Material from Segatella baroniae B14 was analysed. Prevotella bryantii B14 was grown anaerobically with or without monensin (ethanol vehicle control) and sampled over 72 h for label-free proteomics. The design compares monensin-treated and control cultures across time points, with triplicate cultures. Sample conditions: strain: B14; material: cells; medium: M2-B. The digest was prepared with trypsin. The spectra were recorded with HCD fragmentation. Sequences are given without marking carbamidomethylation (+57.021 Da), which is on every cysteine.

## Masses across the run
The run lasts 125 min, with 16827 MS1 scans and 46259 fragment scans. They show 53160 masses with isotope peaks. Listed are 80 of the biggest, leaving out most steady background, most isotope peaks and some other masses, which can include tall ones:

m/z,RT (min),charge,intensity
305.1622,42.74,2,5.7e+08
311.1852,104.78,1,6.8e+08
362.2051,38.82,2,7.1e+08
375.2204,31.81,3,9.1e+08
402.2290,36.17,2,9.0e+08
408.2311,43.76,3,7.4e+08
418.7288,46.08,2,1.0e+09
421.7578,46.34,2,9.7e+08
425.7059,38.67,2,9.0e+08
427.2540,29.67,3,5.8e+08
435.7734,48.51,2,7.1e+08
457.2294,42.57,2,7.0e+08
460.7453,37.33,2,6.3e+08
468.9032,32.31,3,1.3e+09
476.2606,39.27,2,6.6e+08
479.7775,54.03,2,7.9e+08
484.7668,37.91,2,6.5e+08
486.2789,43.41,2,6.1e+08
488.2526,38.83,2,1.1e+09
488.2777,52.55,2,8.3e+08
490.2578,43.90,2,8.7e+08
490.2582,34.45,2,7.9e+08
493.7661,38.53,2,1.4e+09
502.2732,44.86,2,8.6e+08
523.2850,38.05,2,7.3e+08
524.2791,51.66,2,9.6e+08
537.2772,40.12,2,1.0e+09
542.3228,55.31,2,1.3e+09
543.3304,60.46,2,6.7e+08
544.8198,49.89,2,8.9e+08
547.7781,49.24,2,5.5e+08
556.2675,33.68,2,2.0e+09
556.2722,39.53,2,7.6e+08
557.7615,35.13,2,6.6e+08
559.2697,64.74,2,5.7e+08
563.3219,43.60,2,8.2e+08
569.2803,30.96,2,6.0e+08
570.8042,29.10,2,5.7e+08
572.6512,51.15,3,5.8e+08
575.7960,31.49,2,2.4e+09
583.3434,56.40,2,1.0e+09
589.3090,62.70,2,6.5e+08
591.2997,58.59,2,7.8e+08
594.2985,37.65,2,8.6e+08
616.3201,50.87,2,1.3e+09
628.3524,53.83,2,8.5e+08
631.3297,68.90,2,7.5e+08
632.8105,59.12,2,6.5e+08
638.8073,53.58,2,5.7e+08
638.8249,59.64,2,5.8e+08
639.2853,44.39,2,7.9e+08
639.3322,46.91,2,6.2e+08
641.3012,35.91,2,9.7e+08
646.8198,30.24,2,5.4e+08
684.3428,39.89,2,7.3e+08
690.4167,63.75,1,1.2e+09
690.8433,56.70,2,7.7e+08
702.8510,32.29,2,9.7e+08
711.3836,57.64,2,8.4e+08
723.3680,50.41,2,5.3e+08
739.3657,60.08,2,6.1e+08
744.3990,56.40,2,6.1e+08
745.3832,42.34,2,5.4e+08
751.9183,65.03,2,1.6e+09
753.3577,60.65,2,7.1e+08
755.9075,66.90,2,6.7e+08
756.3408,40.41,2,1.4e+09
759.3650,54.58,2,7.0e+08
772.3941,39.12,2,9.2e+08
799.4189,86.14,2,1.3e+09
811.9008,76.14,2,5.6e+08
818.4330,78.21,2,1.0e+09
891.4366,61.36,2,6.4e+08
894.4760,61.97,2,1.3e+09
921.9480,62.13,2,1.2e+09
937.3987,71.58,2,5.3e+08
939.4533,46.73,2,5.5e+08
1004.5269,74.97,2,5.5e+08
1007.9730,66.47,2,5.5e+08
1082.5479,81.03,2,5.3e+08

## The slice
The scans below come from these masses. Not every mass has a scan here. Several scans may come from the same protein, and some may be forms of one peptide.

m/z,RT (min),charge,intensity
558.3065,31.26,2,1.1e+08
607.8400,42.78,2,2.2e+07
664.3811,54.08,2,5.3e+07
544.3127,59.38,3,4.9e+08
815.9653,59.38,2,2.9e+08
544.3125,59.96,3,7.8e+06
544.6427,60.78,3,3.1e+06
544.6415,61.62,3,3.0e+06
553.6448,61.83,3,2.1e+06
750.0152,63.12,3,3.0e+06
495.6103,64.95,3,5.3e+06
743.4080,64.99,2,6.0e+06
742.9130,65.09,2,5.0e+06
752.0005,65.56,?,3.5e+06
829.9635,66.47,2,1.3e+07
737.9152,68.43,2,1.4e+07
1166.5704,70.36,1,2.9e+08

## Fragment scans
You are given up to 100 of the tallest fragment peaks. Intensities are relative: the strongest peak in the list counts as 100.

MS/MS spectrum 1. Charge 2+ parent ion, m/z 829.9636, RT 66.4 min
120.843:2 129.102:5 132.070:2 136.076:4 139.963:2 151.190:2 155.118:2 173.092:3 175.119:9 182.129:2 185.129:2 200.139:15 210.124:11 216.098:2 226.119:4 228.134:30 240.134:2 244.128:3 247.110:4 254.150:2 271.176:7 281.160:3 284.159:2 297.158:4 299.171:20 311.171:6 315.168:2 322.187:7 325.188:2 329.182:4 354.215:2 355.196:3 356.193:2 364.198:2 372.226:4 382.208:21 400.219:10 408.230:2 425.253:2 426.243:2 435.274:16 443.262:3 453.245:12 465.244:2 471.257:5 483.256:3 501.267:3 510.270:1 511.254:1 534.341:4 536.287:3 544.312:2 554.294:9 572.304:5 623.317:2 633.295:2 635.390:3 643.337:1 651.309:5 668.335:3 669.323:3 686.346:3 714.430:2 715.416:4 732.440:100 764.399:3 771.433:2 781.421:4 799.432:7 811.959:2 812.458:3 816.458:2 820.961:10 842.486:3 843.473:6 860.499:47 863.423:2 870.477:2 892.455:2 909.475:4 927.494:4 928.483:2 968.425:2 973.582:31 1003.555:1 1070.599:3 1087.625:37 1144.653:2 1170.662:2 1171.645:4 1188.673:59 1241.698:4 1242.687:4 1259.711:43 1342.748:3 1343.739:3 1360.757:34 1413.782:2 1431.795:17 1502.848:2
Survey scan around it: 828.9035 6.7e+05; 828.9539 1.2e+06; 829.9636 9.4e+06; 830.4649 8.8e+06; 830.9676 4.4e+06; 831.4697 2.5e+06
Assigned peaks: 175.119 = y1+; 322.187 = y2+; 435.274 = y3+; 534.341 = y4+; 635.390 = y5+; 732.440 = y6+; 860.499 = y7+; 973.582 = y8+; 1087.625 = y9+; 544.312 = y9++; 1188.673 = y10+; 1259.711 = y11+; 1360.757 = y12+; 1431.795 = y13+; 228.134 = b2+; 299.171 = b3+; 400.219 = b4+; 471.257 = b5+; 572.304 = b6+; 686.346 = b7+; 799.432 = b8+; 927.494 = b9+; 714.430 = y6-H2O+; 715.416 = y6-NH3+; 842.486 = y7-H2O+; 843.473 = y7-NH3+; 1070.599 = y9-NH3+; 1170.662 = y10-H2O+; 1171.645 = y10-NH3+; 1241.698 = y11-H2O+; 1242.687 = y11-NH3+; 1342.748 = y12-H2O+; 1343.739 = y12-NH3+; 1413.782 = y13-H2O+; 210.124 = b2-H2O+; 281.160 = b3-H2O+; 382.208 = b4-H2O+; 453.245 = b5-H2O+; 554.294 = b6-H2O+; 668.335 = b7-H2O+; 669.323 = b7-NH3+; 781.421 = b8-H2O+; 909.475 = b9-H2O+; 129.102 = a1+; 200.139 = a2+; 271.176 = a3+; 372.226 = a4+; 443.262 = a5+; 771.433 = a8+; 820.961 = precursor-H2O++; 173.092 = int AT; 216.098 = int TN; 226.119 = int QP; 244.128 = int AAT; 311.171 = int TNL-H2O; 315.168 = int AATA; 329.182 = int TNL; 356.193 = int NLQ
Possible identities:
- K[+27.9949]AATATNLQPTVLFR (85%)
- [+27.9949]-KAATATNLQPTVLFR (5%)

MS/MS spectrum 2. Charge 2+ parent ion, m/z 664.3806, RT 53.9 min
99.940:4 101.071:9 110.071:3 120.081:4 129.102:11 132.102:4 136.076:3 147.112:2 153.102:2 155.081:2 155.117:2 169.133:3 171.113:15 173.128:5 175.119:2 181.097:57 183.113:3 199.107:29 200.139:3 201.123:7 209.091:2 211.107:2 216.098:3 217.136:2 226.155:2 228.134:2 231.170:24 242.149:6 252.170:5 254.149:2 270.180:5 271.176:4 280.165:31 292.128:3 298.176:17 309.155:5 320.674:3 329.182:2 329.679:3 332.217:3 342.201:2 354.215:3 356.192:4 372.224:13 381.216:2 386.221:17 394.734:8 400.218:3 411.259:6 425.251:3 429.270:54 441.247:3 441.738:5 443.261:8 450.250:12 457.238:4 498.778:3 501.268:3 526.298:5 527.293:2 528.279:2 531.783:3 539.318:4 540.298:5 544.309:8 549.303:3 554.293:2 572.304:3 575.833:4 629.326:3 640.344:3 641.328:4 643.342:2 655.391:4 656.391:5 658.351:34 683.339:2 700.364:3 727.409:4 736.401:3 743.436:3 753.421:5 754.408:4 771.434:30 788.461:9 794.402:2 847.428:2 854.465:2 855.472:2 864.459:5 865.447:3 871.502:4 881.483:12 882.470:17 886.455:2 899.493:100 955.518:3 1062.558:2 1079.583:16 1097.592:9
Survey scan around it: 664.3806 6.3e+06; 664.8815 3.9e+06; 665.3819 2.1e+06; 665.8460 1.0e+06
Assigned peaks: 132.102 = y1+; 231.170 = y2+; 332.217 = y3+; 429.270 = y4+; 200.139 = b2+; 271.176 = b3+; 372.224 = b4+; 443.261 = b5+; 544.309 = b6+; 658.351 = b7+; 329.679 = b7++; 771.434 = b8+; 386.221 = b8++; 899.493 = b9+; 450.250 = b9++; 498.778 = b10++; 1097.592 = b11+; 549.303 = b11++; 411.259 = y4-H2O+; 539.318 = y5-H2O+; 540.298 = y5-NH3+; 183.113 = b2-NH3+; 254.149 = b3-NH3+; 354.215 = b4-H2O+; 425.251 = b5-H2O+; 526.298 = b6-H2O+; 640.344 = b7-H2O+; 641.328 = b7-NH3+; 320.674 = b7-H2O++; 753.421 = b8-H2O+; 754.408 = b8-NH3+; 881.483 = b9-H2O+; 882.470 = b9-NH3+; 441.247 = b9-H2O++; 441.738 = b9-NH3++; 1079.583 = b11-H2O+; 743.436 = a8+; 871.502 = a9+; 171.113 = int PT-CO; 173.128 = int TV-CO; 181.097 = int PT-H2O; 199.107 = int PT; 201.123 = int TV; 216.098 = int TN; 228.134 = int NL; 242.149 = int LQ; 280.165 = int PTV-H2O; 298.176 = int PTV; 329.182 = int TNL; 356.192 = int NLQ; 400.218 = int ATNL; 457.238 = int TNLQ; 101.071 = imm. Q
Possible identities:
- KAATATNLQPTVL (99%)

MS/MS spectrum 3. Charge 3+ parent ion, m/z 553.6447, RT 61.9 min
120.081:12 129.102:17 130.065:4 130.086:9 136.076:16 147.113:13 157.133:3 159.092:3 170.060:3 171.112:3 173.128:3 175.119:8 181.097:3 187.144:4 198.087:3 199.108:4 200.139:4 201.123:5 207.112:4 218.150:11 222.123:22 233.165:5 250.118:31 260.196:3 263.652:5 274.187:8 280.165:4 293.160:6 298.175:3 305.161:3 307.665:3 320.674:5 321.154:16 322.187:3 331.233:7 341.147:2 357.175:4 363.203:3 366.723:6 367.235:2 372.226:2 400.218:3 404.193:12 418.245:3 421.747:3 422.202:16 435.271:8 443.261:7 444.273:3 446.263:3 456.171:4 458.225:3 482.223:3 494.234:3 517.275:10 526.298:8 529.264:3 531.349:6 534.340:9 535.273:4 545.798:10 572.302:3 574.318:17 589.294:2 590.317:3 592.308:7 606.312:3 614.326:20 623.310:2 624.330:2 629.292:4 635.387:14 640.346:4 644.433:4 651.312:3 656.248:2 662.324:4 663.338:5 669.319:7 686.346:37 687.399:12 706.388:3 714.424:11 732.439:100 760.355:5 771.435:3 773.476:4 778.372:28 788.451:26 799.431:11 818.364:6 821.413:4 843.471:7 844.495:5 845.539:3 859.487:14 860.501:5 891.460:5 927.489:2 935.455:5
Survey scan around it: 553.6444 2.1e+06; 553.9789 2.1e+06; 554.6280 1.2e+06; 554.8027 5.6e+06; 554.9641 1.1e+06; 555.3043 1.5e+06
Same neutral mass as scan 1, in a different charge state, but 5 min earlier. A modification may sit on another residue here, which would move the fragments between the two sites. Shared peaks include that scan's b9+, y1+, y2+, y3+, y4+, y5+, y6+ and y7+.
Assigned peaks: 175.119 = y1+; 322.187 = y2+; 435.271 = y3+; 534.340 = y4+; 635.387 = y5+; 732.439 = y6+; 366.723 = y6++; 860.501 = y7+; 200.139 = b2+; 372.226 = b4+; 443.261 = b5+; 572.302 = b6+; 686.346 = b7+; 799.431 = b8+; 400.218 = b8++; 927.489 = b9+; 305.161 = y2-NH3+; 418.245 = y3-NH3+; 714.424 = y6-H2O+; 843.471 = y7-NH3+; 421.747 = y7-H2O++; 669.319 = b7-NH3+; 771.435 = a8+; 280.165 = int PTV-H2O; 298.175 = int PTV; 357.175 = int T[+27.9949]NL; 120.081 = imm. F
Possible identities:
- KAATAT[+27.9949]NLQPTVLFR (85%)

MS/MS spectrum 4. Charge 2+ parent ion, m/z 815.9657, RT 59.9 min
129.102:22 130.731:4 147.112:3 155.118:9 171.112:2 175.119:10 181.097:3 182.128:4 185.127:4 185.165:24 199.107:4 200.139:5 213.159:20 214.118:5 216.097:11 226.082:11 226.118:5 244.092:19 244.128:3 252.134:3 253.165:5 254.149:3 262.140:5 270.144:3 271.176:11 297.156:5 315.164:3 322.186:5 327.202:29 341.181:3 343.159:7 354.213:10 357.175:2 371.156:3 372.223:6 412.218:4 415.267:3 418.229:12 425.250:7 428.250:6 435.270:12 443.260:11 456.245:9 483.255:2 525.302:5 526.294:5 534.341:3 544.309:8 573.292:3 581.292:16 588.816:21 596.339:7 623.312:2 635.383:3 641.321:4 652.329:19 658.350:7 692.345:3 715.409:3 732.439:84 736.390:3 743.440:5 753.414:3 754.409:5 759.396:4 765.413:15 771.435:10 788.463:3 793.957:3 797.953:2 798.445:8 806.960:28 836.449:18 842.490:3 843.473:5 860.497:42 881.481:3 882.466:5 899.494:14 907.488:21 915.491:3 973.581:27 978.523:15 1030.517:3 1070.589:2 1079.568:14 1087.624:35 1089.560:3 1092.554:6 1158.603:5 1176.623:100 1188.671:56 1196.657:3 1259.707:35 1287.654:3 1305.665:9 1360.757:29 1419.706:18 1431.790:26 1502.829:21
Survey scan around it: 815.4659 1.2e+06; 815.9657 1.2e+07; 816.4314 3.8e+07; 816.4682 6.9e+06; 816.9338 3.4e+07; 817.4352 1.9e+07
Relative to scan 3, the neutral mass is about 28.00 Da lighter. Recurring here: scan 3's b5+, y1+, y2+, y3+, y4+, y5+, y6+ and y7+. Moved by the same mass: that scan's b6+ to 544.309, b7+ to 658.350, b8+ to 771.435, b9+ to 899.494.
Assigned peaks: 175.119 = y1+; 322.186 = y2+; 435.270 = y3+; 534.341 = y4+; 635.383 = y5+; 732.439 = y6+; 860.497 = y7+; 973.581 = y8+; 1087.624 = y9+; 1188.671 = y10+; 1259.707 = y11+; 1360.757 = y12+; 1431.790 = y13+; 1502.829 = y14+; 200.139 = b2+; 271.176 = b3+; 372.223 = b4+; 443.260 = b5+; 544.309 = b6+; 658.350 = b7+; 771.435 = b8+; 899.494 = b9+; 1196.657 = b12+; 715.409 = y6-NH3+; 842.490 = y7-H2O+; 843.473 = y7-NH3+; 1070.589 = y9-NH3+; 182.128 = b2-H2O+; 253.165 = b3-H2O+; 254.149 = b3-NH3+; 354.213 = b4-H2O+; 425.250 = b5-H2O+; 526.294 = b6-H2O+; 641.321 = b7-NH3+; 754.409 = b8-NH3+; 881.481 = b9-H2O+; 882.466 = b9-NH3+; 415.267 = a5+; 743.440 = a8+; 806.960 = precursor-H2O++; 171.112 = int PT-CO; 181.097 = int PT-H2O; 199.107 = int PT; 216.097 = int TN; 226.118 = int QP; 244.128 = int AAT; 315.164 = int AATA
Possible identities:
- KAATATNLQPTVLFR (99%)
Likely also present: IVNEPTAAALAYGVDK/2 at m/z 816.43, with 147.112 = y1+; 213.159 = b2+; 262.140 = y2+; 327.202 = b3+; 418.229 = y4+; 456.245 = b4+; 581.292 = y5+; 652.329 = y6+; 765.413 = y7+; 836.449 = y8+; 907.488 = y9+; 978.523 = y10+; 1079.568 = y11+; 1176.623 = y12+; 1305.665 = y13+; 1419.706 = y14+

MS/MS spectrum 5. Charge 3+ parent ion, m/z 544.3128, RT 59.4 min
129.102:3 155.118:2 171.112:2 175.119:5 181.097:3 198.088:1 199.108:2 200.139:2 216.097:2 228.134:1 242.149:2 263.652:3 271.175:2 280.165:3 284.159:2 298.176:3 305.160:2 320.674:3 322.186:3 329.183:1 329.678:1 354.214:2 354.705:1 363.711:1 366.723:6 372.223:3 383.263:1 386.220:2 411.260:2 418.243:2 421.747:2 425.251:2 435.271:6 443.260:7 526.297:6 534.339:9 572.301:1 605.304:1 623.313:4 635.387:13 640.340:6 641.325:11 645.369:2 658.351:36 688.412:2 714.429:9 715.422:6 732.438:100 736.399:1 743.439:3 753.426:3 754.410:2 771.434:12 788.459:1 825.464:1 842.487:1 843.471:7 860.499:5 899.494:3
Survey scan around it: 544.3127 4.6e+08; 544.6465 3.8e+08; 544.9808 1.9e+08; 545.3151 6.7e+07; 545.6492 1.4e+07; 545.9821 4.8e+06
The same neutral mass as scan 4, in a different charge state and at about the same time. The peaks in common include scan 4's b9+, y1+, y2+, y3+, y4+, y5+, y6+ and y7+.
Assigned peaks: 175.119 = y1+; 322.186 = y2+; 435.271 = y3+; 534.339 = y4+; 635.387 = y5+; 732.438 = y6+; 366.723 = y6++; 860.499 = y7+; 200.139 = b2+; 271.175 = b3+; 372.223 = b4+; 443.260 = b5+; 658.351 = b7+; 329.678 = b7++; 771.434 = b8+; 386.220 = b8++; 899.494 = b9+; 305.160 = y2-NH3+; 418.243 = y3-NH3+; 714.429 = y6-H2O+; 842.487 = y7-H2O+; 843.471 = y7-NH3+; 421.747 = y7-H2O++; 354.214 = b4-H2O+; 425.251 = b5-H2O+; 526.297 = b6-H2O+; 263.652 = b6-H2O++; 640.340 = b7-H2O+; 641.325 = b7-NH3+; 320.674 = b7-H2O++; 753.426 = b8-H2O+; 754.410 = b8-NH3+; 743.439 = a8+; 171.112 = int PT-CO; 181.097 = int PT-H2O; 198.088 = int TN-H2O; 199.108 = int PT; 216.097 = int TN; 228.134 = int NL; 242.149 = int LQ; 280.165 = int PTV-H2O; 298.176 = int PTV; 329.183 = int TNL; 411.260 = int PTVL
Possible identities:
- KAATATNLQPTVLFR (99%)

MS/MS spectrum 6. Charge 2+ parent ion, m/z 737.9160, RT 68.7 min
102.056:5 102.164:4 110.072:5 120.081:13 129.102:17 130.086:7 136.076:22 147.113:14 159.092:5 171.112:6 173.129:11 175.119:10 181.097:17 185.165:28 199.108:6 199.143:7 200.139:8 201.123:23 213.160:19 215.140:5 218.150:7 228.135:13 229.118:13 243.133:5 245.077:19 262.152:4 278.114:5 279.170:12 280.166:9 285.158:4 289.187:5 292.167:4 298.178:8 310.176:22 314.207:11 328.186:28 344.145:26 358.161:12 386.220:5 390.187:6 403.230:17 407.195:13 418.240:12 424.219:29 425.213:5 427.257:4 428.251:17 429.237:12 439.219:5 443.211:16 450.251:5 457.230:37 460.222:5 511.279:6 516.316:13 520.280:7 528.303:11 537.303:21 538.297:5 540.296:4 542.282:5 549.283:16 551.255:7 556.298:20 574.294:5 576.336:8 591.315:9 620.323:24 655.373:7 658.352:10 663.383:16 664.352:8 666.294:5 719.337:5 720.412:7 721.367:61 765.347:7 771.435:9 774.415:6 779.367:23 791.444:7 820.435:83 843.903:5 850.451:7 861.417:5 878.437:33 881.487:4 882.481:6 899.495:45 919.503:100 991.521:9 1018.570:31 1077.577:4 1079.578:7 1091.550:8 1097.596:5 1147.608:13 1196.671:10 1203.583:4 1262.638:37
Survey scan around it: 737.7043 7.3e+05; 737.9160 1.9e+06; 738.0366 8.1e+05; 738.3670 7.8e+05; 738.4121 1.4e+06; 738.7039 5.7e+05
Compared with scan 2, the neutral mass is about 147.07 Da heavier. Shared peaks include that scan's b2+, b7+, b8+, b8++, b9+, b9++ and b11+. Shifted by that mass: scan 2's y1+ to 279.170 (y2+ here), y4+ to 576.336 (y5+ here).
Assigned peaks: 279.170 = y2+; 576.336 = y5+; 200.139 = b2+; 658.352 = b7+; 771.435 = b8+; 386.220 = b8++; 899.495 = b9+; 450.251 = b9++; 1097.596 = b11+; 1196.671 = b12+; 655.373 = b13++; 881.487 = b9-H2O+; 1079.578 = b11-H2O+; 540.296 = b11-H2O++; 120.081 = imm. F
Possible identities:
- KAATATNLQPTVLF (80%)

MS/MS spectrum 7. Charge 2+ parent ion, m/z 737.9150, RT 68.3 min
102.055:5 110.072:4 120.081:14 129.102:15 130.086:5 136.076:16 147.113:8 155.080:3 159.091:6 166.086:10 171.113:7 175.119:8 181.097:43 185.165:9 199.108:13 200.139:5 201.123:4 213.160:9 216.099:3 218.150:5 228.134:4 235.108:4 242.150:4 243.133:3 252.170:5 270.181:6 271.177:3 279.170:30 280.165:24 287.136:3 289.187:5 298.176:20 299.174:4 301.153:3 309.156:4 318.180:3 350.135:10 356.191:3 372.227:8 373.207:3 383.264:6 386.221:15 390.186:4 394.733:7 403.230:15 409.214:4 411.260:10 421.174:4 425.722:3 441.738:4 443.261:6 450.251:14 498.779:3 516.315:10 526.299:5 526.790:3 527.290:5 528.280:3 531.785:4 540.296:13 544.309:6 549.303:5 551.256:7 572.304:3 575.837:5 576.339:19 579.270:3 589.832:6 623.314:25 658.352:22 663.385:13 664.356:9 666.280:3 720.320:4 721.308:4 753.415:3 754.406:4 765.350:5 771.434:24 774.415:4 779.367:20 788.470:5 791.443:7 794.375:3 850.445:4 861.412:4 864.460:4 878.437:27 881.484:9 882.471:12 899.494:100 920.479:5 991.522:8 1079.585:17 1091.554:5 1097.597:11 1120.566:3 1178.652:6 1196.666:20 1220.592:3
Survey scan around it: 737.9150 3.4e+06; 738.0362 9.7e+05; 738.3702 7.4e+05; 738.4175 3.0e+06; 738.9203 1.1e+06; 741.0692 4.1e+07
Against scan 2, the neutral mass is about 147.07 Da heavier. Shared peaks include scan 2's b7+, b8+, b8++, b9+, b9++, b10++, b11+ and b11++. Moved by the same mass: scan 2's y1+ to 279.170 (y2+ here), y4+ to 576.339 (y5+ here).
Assigned peaks: 166.086 = y1+; 279.170 = y2+; 576.339 = y5+; 200.139 = b2+; 271.177 = b3+; 372.227 = b4+; 443.261 = b5+; 544.309 = b6+; 658.352 = b7+; 771.434 = b8+; 386.221 = b8++; 899.494 = b9+; 450.251 = b9++; 498.779 = b10++; 1097.597 = b11+; 549.303 = b11++; 1196.666 = b12+; 526.299 = b6-H2O+; 754.406 = b8-NH3+; 881.484 = b9-H2O+; 882.471 = b9-NH3+; 441.738 = b9-NH3++; 1079.585 = b11-H2O+; 540.296 = b11-H2O++; 1178.652 = b12-H2O+; 589.832 = b12-H2O++; 516.315 = a6+; 171.113 = int PT-CO; 181.097 = int PT-H2O; 185.165 = int VL-CO; 199.108 = int PT; 201.123 = int TV; 213.160 = int VL; 216.099 = int TN; 228.134 = int NL; 242.150 = int LQ; 280.165 = int PTV-H2O; 287.136 = int ATN; 298.176 = int PTV; 356.191 = int NLQ; 411.260 = int PTVL; 120.081 = imm. F
Possible identities:
- KAATATNLQPTVLF (99%)

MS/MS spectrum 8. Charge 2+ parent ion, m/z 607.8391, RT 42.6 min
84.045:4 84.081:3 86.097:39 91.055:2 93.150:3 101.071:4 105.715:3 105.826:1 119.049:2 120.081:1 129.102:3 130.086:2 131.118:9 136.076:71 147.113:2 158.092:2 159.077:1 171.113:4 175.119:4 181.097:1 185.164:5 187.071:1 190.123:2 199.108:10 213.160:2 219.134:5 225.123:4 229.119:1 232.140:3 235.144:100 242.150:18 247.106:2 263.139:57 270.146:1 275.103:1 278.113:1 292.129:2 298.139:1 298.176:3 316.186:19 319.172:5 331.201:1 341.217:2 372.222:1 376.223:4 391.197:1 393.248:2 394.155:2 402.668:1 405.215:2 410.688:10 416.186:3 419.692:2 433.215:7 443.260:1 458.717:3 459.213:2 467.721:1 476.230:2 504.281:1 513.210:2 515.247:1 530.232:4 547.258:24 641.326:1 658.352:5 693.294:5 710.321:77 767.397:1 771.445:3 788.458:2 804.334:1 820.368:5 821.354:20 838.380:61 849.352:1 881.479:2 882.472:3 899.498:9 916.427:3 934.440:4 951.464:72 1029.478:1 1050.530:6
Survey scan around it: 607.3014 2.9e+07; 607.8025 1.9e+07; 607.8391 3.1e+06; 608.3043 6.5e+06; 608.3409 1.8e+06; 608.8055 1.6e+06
Relative to scan 2, this peptide measures about 113.08 Da lighter. Shared peaks include scan 2's b4+, b5+, b7+, b8+ and b9+. Shifted by that mass: scan 2's y3+ to 219.134 (y2+ here), y4+ to 316.186 (y3+ here).
Assigned peaks: 219.134 = y2+; 316.186 = y3+; 372.222 = b4+; 443.260 = b5+; 658.352 = b7+; 771.445 = b8+; 899.498 = b9+; 298.176 = y3-H2O+; 641.326 = b7-NH3+; 881.479 = b9-H2O+; 882.472 = b9-NH3+; 84.045 = imm. Q-NH3; 84.081 = imm. K-NH3; 86.097 = imm. L/I; 101.071 = imm. Q
Possible identities:
- KAATATNLQPTV (85%)

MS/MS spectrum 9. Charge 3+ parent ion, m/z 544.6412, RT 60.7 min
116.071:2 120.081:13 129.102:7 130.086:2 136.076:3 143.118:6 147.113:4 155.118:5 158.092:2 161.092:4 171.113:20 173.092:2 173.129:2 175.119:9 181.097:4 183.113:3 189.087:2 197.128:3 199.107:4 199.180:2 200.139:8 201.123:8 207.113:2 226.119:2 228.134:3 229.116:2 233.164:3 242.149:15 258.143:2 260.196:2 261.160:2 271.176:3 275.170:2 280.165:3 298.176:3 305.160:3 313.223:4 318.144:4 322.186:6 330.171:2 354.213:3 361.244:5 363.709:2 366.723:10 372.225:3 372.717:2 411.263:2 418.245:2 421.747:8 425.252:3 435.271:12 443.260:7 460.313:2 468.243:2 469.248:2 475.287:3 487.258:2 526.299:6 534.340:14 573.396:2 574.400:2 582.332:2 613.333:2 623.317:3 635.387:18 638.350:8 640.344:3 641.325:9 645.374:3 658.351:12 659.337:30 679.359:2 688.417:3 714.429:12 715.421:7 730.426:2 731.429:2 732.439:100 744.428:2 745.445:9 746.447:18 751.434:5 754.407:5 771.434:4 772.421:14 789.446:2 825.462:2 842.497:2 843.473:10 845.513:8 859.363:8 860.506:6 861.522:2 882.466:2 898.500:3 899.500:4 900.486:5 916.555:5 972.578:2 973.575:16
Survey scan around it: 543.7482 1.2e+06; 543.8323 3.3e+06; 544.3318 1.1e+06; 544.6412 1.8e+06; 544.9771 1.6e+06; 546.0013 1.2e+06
Against scan 4, the neutral mass is about 0.98 Da heavier. Recurring here: scan 4's y1+, y2+, y3+, y4+, y5+, y6+, y7+ and y8+. Moved by the same mass: scan 4's b7+ to 659.337, b8+ to 772.421, b9+ to 900.486.
Assigned peaks: 175.119 = y1+; 322.186 = y2+; 435.271 = y3+; 534.340 = y4+; 635.387 = y5+; 732.439 = y6+; 366.723 = y6++; 860.506 = y7+; 973.575 = y8+; 200.139 = b2+; 271.176 = b3+; 372.225 = b4+; 443.260 = b5+; 659.337 = b7+; 330.171 = b7++; 772.421 = b8+; 900.486 = b9+; 158.092 = y1-NH3+; 305.160 = y2-NH3+; 418.245 = y3-NH3+; 714.429 = y6-H2O+; 843.473 = y7-NH3+; 421.747 = y7-H2O++; 183.113 = b2-NH3+; 354.213 = b4-H2O+; 425.252 = b5-H2O+; 526.299 = b6-H2O+; 641.325 = b7-H2O+; 754.407 = b8-H2O+; 882.466 = b9-H2O+; 744.428 = a8+; 171.113 = int PT-CO; 173.092 = int AT; 173.129 = int TV-CO; 181.097 = int PT-H2O; 199.107 = int PT; 201.123 = int TV; 226.119 = int QP; 229.116 = int N[+0.9840]L; 233.164 = int LF-CO; 242.149 = int LQ; 261.160 = int LF; 280.165 = int PTV-H2O; 298.176 = int PTV; 411.263 = int PTVL; 120.081 = imm. F
Possible identities:
- KAATATN[+0.9840]LQPTVLFR (98%)

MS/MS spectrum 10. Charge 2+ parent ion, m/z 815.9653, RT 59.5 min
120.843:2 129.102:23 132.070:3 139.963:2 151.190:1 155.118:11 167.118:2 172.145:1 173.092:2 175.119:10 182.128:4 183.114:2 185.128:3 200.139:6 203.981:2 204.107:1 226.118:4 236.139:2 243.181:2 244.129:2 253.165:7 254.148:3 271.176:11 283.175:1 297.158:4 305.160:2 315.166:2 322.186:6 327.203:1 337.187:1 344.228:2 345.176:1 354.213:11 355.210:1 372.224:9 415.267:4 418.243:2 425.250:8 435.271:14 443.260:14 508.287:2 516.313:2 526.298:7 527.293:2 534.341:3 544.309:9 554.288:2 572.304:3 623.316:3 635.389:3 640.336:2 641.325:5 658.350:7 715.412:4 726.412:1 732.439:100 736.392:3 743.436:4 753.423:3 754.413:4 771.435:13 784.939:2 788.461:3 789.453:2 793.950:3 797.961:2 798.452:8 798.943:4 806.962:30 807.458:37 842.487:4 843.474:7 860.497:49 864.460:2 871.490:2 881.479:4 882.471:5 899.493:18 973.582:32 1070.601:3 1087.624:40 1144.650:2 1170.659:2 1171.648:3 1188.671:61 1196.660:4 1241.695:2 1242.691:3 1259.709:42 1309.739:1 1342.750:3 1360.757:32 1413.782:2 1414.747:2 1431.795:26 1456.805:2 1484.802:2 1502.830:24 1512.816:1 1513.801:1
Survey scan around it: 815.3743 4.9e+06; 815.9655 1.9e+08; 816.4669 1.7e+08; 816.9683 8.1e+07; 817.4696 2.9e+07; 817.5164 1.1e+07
The same neutral mass as scan 5, at another charge and at about the same time. Recurring here: that scan's b9+, y1+, y2+, y3+, y4+, y5+, y6+ and y7+.
Assigned peaks: 175.119 = y1+; 322.186 = y2+; 435.271 = y3+; 534.341 = y4+; 635.389 = y5+; 732.439 = y6+; 860.497 = y7+; 973.582 = y8+; 1087.624 = y9+; 1188.671 = y10+; 1259.709 = y11+; 1360.757 = y12+; 1431.795 = y13+; 1502.830 = y14+; 200.139 = b2+; 271.176 = b3+; 372.224 = b4+; 443.260 = b5+; 544.309 = b6+; 658.350 = b7+; 771.435 = b8+; 899.493 = b9+; 1196.660 = b12+; 1309.739 = b13+; 1456.805 = b14+; 305.160 = y2-NH3+; 418.243 = y3-NH3+; 715.412 = y6-NH3+; 842.487 = y7-H2O+; 843.474 = y7-NH3+; 1070.601 = y9-NH3+; 1170.659 = y10-H2O+; 1171.648 = y10-NH3+; 1241.695 = y11-H2O+; 1242.691 = y11-NH3+; 1342.750 = y12-H2O+; 1413.782 = y13-H2O+; 182.128 = b2-H2O+; 183.114 = b2-NH3+; 253.165 = b3-H2O+; 254.148 = b3-NH3+; 354.213 = b4-H2O+; 425.250 = b5-H2O+; 526.298 = b6-H2O+; 640.336 = b7-H2O+; 641.325 = b7-NH3+; 753.423 = b8-H2O+; 754.413 = b8-NH3+; 881.479 = b9-H2O+; 882.471 = b9-NH3+; 172.145 = a2+; 243.181 = a3+; 344.228 = a4+; 415.267 = a5+; 516.313 = a6+; 743.436 = a8+; 806.962 = precursor-H2O++; 807.458 = precursor-NH3++; 173.092 = int AT; 226.118 = int QP; 244.129 = int AAT; 315.166 = int AATA; 345.176 = int ATAT
Possible identities:
- KAATATNLQPTVLFR (99%)

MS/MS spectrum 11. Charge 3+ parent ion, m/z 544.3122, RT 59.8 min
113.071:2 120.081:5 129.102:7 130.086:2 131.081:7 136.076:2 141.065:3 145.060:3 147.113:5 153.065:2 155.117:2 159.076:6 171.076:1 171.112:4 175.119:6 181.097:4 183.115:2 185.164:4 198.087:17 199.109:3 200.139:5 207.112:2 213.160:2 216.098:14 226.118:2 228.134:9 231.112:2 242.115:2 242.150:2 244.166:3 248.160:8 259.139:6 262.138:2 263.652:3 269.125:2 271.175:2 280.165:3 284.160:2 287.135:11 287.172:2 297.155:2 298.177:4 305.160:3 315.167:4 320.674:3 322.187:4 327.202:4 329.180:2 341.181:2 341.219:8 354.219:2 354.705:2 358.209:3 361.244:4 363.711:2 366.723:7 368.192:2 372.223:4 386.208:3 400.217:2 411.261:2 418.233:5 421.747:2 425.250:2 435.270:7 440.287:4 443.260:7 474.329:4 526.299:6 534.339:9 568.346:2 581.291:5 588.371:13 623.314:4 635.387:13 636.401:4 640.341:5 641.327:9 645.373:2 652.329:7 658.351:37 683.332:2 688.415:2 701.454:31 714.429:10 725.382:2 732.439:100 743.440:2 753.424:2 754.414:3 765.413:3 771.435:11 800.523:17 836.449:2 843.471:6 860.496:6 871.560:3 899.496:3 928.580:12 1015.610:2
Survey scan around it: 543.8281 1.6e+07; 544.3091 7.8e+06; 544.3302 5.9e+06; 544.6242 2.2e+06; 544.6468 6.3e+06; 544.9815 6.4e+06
The same neutral mass as scan 10, at another charge and at about the same time. Recurring here: scan 10's b9+, y1+, y2+, y3+, y4+, y5+, y6+ and y7+.
Assigned peaks: 175.119 = y1+; 322.187 = y2+; 435.270 = y3+; 534.339 = y4+; 635.387 = y5+; 732.439 = y6+; 366.723 = y6++; 860.496 = y7+; 200.139 = b2+; 271.175 = b3+; 372.223 = b4+; 443.260 = b5+; 658.351 = b7+; 771.435 = b8+; 899.496 = b9+; 305.160 = y2-NH3+; 714.429 = y6-H2O+; 358.209 = y6-NH3++; 843.471 = y7-NH3+; 421.747 = y7-H2O++; 183.115 = b2-NH3+; 425.250 = b5-H2O+; 526.299 = b6-H2O+; 263.652 = b6-H2O++; 640.341 = b7-H2O+; 641.327 = b7-NH3+; 320.674 = b7-H2O++; 753.424 = b8-H2O+; 754.414 = b8-NH3+; 743.440 = a8+; 171.112 = int PT-CO; 181.097 = int PT-H2O; 185.164 = int VL-CO; 199.109 = int PT; 213.160 = int VL; 226.118 = int QP; 228.134 = int NL; 242.150 = int LQ; 280.165 = int PTV-H2O; 298.177 = int PTV; 315.167 = int AATA; 329.180 = int TNL; 400.217 = int ATNL; 411.261 = int PTVL; 120.081 = imm. F
Possible identities:
- KAATATNLQPTVLFR (99%)
Likely also present: ASGAVINLITK/2 at m/z 543.83, with 147.113 = y1+; 159.076 = b2+; 216.098 = b3+; 248.160 = y2+; 287.135 = b4+; 361.244 = y3+; 474.329 = y4+; 588.371 = y5+; 701.454 = y6+; 800.523 = y7+; 871.560 = y8+; 928.580 = y9+; 1015.610 = y10+

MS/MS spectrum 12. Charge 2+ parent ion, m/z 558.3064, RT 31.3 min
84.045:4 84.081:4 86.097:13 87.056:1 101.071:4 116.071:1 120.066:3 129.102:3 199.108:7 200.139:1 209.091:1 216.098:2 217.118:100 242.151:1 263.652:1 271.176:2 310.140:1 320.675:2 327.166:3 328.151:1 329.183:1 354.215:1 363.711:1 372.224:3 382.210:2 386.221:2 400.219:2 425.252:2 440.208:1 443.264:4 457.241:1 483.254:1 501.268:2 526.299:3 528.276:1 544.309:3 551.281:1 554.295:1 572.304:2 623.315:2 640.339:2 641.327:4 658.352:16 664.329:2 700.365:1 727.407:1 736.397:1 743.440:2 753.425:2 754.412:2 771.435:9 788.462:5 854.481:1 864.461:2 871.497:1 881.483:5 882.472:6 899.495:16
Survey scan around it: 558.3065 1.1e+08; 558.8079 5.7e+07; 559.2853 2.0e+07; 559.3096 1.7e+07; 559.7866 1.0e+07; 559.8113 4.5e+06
Against scan 8, the neutral mass is about 99.07 Da lighter. The peaks in common include that scan's b4+, b5+, b7+, b8+ and b9+. Shifted by that mass: that scan's y2+ to 120.066 (y1+ here), y3+ to 217.118 (y2+ here).
Assigned peaks: 120.066 = y1+; 217.118 = y2+; 572.304 = y5+; 200.139 = b2+; 271.176 = b3+; 372.224 = b4+; 443.264 = b5+; 544.309 = b6+; 658.352 = b7+; 771.435 = b8+; 386.221 = b8++; 899.495 = b9+; 199.108 = y2-H2O+; 327.166 = y3-H2O+; 328.151 = y3-NH3+; 554.295 = y5-H2O+; 354.215 = b4-H2O+; 425.252 = b5-H2O+; 526.299 = b6-H2O+; 263.652 = b6-H2O++; 640.339 = b7-H2O+; 641.327 = b7-NH3+; 320.675 = b7-H2O++; 753.425 = b8-H2O+; 754.412 = b8-NH3+; 881.483 = b9-H2O+; 882.472 = b9-NH3+; 743.440 = a8+; 871.497 = a9+; 216.098 = int TN; 242.151 = int LQ; 329.183 = int TNL; 400.219 = int ATNL; 457.241 = int TNLQ; 84.045 = imm. Q-NH3; 84.081 = imm. K-NH3; 86.097 = imm. L/I; 87.056 = imm. N; 101.071 = imm. Q
Possible identities:
- KAATATNLQPT (99%)

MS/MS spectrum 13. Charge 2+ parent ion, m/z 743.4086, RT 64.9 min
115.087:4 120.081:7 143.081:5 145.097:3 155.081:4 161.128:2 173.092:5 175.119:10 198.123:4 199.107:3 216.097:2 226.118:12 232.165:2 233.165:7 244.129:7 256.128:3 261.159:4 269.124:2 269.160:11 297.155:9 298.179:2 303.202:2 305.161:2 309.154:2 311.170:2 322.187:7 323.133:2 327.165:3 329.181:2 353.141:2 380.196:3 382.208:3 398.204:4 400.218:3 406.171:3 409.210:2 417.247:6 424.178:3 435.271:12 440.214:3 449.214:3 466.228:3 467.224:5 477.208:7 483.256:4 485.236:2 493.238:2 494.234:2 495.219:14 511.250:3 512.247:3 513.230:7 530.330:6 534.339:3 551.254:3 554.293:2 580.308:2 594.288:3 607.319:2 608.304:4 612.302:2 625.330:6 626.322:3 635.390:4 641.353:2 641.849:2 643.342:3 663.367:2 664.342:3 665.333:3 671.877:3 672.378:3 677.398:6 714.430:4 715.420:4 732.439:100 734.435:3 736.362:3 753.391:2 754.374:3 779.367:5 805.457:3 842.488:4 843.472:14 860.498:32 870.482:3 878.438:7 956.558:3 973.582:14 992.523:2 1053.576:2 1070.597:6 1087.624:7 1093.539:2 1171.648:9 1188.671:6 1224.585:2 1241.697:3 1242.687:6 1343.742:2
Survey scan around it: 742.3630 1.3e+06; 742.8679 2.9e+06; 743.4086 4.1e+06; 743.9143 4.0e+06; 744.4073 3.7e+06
Assigned peaks: none made
Possible identities: no peptide assigned

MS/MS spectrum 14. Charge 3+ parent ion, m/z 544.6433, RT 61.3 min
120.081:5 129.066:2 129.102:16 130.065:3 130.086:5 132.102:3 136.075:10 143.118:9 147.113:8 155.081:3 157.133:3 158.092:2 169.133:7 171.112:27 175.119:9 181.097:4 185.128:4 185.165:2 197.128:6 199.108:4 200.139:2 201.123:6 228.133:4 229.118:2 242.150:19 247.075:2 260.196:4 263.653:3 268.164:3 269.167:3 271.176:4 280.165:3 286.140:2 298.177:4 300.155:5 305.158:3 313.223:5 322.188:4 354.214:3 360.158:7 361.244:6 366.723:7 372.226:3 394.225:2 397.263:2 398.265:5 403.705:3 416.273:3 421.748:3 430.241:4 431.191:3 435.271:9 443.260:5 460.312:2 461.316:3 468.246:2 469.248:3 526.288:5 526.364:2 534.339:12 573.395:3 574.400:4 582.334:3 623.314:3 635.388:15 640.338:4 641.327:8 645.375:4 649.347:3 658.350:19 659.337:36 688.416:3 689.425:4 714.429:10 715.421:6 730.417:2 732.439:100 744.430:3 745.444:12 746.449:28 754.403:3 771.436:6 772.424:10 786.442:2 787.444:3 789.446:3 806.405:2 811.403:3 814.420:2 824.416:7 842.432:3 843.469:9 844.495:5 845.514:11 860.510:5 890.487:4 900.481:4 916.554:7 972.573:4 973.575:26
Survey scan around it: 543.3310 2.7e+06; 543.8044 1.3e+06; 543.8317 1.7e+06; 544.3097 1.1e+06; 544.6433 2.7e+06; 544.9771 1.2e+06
Same precursor as scan 9. The peaks in common include that scan's y1+, y2+, y3+, y4+, y5+, y6+, y6++ and y8+.
Assigned peaks: 175.119 = y1+; 322.188 = y2+; 435.271 = y3+; 534.339 = y4+; 635.388 = y5+; 732.439 = y6+; 366.723 = y6++; 973.575 = y8+; 200.139 = b2+; 271.176 = b3+; 372.226 = b4+; 443.260 = b5+; 659.337 = b7+; 772.424 = b8+; 900.481 = b9+; 158.092 = y1-NH3+; 305.158 = y2-NH3+; 714.429 = y6-H2O+; 715.421 = y6-NH3+; 843.469 = y7-NH3+; 421.748 = y7-H2O++; 354.214 = b4-H2O+; 263.653 = b6-H2O++; 641.327 = b7-H2O+; 754.403 = b8-H2O+; 744.430 = a8+; 171.112 = int PT-CO; 181.097 = int PT-H2O; 199.108 = int PT; 201.123 = int TV; 229.118 = int N[+0.9840]L; 242.150 = int LQ; 280.165 = int PTV-H2O; 298.177 = int PTV; 120.081 = imm. F
Possible identities:
- KAATATN[+0.9840]LQPTVLFR (90%)
- KAATATNLQPTVLFR at M+1 (10%)

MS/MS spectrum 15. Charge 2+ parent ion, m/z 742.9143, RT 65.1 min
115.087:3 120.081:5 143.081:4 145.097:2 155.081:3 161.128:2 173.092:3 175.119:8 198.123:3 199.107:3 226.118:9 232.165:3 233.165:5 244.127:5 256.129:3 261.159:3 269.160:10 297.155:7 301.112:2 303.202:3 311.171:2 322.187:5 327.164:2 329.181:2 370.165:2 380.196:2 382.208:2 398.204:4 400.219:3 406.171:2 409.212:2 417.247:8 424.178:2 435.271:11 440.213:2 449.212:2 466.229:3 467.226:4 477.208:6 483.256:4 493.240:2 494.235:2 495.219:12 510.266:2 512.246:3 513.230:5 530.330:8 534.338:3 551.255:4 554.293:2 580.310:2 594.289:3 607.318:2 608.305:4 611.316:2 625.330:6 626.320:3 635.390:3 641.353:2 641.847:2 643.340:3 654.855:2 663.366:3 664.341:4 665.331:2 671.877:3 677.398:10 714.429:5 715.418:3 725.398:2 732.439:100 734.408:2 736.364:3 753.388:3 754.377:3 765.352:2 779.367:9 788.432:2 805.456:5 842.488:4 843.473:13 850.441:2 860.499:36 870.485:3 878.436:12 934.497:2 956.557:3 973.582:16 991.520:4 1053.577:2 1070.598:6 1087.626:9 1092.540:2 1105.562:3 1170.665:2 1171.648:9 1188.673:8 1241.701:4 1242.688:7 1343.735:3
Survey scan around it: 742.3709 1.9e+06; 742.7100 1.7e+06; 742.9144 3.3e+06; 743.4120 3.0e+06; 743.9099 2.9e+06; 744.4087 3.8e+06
Relative to scan 11, the neutral mass is about 146.10 Da lighter. Recurring here: that scan's y1+, y2+, y3+, y4+, y5+, y6+ and y7+. Shifted by that mass: that scan's b4+ to 226.118 (b3+ here), b5+ to 297.155 (b4+ here), b7+ to 512.246 (b6+ here), b8+ to 625.330 (b7+ here), b9+ to 753.388 (b8+ here).
Assigned peaks: 175.119 = y1+; 322.187 = y2+; 435.271 = y3+; 534.338 = y4+; 635.390 = y5+; 732.439 = y6+; 860.499 = y7+; 973.582 = y8+; 1087.626 = y9+; 1188.673 = y10+; 671.877 = y12++; 143.081 = b2+; 226.118 = b3+; 297.155 = b4+; 398.204 = b5+; 512.246 = b6+; 625.330 = b7+; 753.388 = b8+; 850.441 = b9+; 714.429 = y6-H2O+; 715.418 = y6-NH3+; 842.488 = y7-H2O+; 843.473 = y7-NH3+; 956.557 = y8-NH3+; 1070.598 = y9-NH3+; 1170.665 = y10-H2O+; 1171.648 = y10-NH3+; 1241.701 = y11-H2O+; 1242.688 = y11-NH3+; 663.366 = y12-NH3++; 380.196 = b5-H2O+; 494.235 = b6-H2O+; 495.219 = b6-NH3+; 607.318 = b7-H2O+; 608.305 = b7-NH3+; 736.364 = b8-NH3+; 115.087 = a2+; 198.123 = a3+; 269.160 = a4+; 725.398 = a8+; 734.408 = precursor-NH3++; 145.097 = int AT-CO; 155.081 = int AT[-18.0106]; 173.092 = int AT; 199.107 = int PT; 233.165 = int LF-CO; 256.129 = int T[-18.0106]AT; 261.159 = int LF; 311.171 = int TNL-H2O; 327.164 = int QPT; 329.181 = int TNL; 400.219 = int ATNL; 120.081 = imm. F
Possible identities:
- AAT[-18.0106]ATNLQPTVLFR (60%)

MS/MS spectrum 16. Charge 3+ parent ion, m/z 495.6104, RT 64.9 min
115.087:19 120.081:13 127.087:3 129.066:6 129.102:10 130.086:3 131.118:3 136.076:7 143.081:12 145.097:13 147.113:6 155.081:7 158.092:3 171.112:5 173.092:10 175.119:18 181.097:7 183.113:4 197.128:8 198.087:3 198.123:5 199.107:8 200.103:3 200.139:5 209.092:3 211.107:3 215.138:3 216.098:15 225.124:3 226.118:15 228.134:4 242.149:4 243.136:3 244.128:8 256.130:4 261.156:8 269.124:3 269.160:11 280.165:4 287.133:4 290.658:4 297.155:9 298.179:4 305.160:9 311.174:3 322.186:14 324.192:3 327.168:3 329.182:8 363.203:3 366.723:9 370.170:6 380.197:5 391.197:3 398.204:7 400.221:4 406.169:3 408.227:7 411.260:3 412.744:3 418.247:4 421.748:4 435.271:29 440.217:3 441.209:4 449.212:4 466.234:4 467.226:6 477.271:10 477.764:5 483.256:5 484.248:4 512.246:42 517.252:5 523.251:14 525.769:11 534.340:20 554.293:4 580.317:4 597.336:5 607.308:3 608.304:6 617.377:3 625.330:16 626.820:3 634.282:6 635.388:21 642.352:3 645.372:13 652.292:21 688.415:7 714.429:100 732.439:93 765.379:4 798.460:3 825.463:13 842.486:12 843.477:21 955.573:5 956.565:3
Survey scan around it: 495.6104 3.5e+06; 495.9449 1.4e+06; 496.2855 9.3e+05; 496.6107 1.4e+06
Compared with scan 11, this peptide measures about 146.11 Da lighter. Recurring here: that scan's y1+, y2+, y3+, y4+, y5+, y6+ and y6++. Moved by the same mass: scan 11's b7+ to 512.246 (b6+ here), b8+ to 625.330 (b7+ here).
Assigned peaks: 175.119 = y1+; 322.186 = y2+; 435.271 = y3+; 534.340 = y4+; 635.388 = y5+; 732.439 = y6+; 366.723 = y6++; 143.081 = b2+; 244.128 = b3+; 398.204 = b5+; 512.246 = b6+; 625.330 = b7+; 158.092 = y1-NH3+; 305.160 = y2-NH3+; 418.247 = y3-NH3+; 617.377 = y5-H2O+; 714.429 = y6-H2O+; 842.486 = y7-H2O+; 843.477 = y7-NH3+; 421.748 = y7-H2O++; 955.573 = y8-H2O+; 226.118 = b3-H2O+; 297.155 = b4-H2O+; 608.304 = b7-NH3+; 115.087 = a2+; 484.248 = a6+; 597.336 = a7+; 127.087 = int AT[-18.0106]-CO; 145.097 = int AT-CO; 155.081 = int AT[-18.0106]; 171.112 = int PT-CO; 173.092 = int AT; 181.097 = int PT-H2O; 198.087 = int T[-18.0106]N; 199.107 = int PT; 200.139 = int NL-CO; 228.134 = int NL; 242.149 = int LQ; 256.130 = int TAT[-18.0106]; 269.124 = int AT[-18.0106]N; 311.174 = int T[-18.0106]NL; 327.168 = int QPT; 370.170 = int TAT[-18.0106]N; 411.260 = int PTVL; 120.081 = imm. F
Possible identities:
- AATAT[-18.0106]NLQPTVLFR (70%)
- AAT[-18.0106]ATNLQPTVLFR (10%)

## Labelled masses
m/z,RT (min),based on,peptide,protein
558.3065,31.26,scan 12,KAATATNLQPT,Putative immunoreactive 43 kDa antigen PG32 (D8DZE1)
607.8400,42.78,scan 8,KAATATNLQPTV,Putative immunoreactive 43 kDa antigen PG32 (D8DZE1)
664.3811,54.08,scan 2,KAATATNLQPTVL,Putative immunoreactive 43 kDa antigen PG32 (D8DZE1)
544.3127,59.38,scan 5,KAATATNLQPTVLFR,Putative immunoreactive 43 kDa antigen PG32 (D8DZE1)
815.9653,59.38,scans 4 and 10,KAATATNLQPTVLFR,Putative immunoreactive 43 kDa antigen PG32 (D8DZE1)
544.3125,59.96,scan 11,KAATATNLQPTVLFR,Putative immunoreactive 43 kDa antigen PG32 (D8DZE1)
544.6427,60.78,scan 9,KAATATN[+0.9840]LQPTVLFR,Putative immunoreactive 43 kDa antigen PG32 (D8DZE1)
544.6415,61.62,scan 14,KAATATN[+0.9840]LQPTVLFR,Putative immunoreactive 43 kDa antigen PG32 (D8DZE1)
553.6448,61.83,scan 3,KAATAT[+27.9949]NLQPTVLFR,Putative immunoreactive 43 kDa antigen PG32 (D8DZE1)
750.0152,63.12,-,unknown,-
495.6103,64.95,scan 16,AATAT[-18.0106]NLQPTVLFR (uncertain),"Putative immunoreactive 43 kDa antigen PG32 (D8DZE1), if the peptide is right"
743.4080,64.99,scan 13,unknown,-
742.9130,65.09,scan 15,AAT[-18.0106]ATNLQPTVLFR (uncertain),"Putative immunoreactive 43 kDa antigen PG32 (D8DZE1), if the peptide is right"
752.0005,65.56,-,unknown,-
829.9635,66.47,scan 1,K[+27.9949]AATATNLQPTVLFR (site uncertain),Putative immunoreactive 43 kDa antigen PG32 (D8DZE1)
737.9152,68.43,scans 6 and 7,KAATATNLQPTVLF,Putative immunoreactive 43 kDa antigen PG32 (D8DZE1)
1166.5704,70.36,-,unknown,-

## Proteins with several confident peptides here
- Scans 1, 2, 3, 4, 5, 7, 8, 9, 10, 11, 12 and 14: 5 peptides of Putative immunoreactive 43 kDa antigen PG32 (PBR_2501, D8DZE1, Segatella baroniae). These scans cover residues 265-279 of its 378 residues. Scans 6, 15 and 16 may belong here too.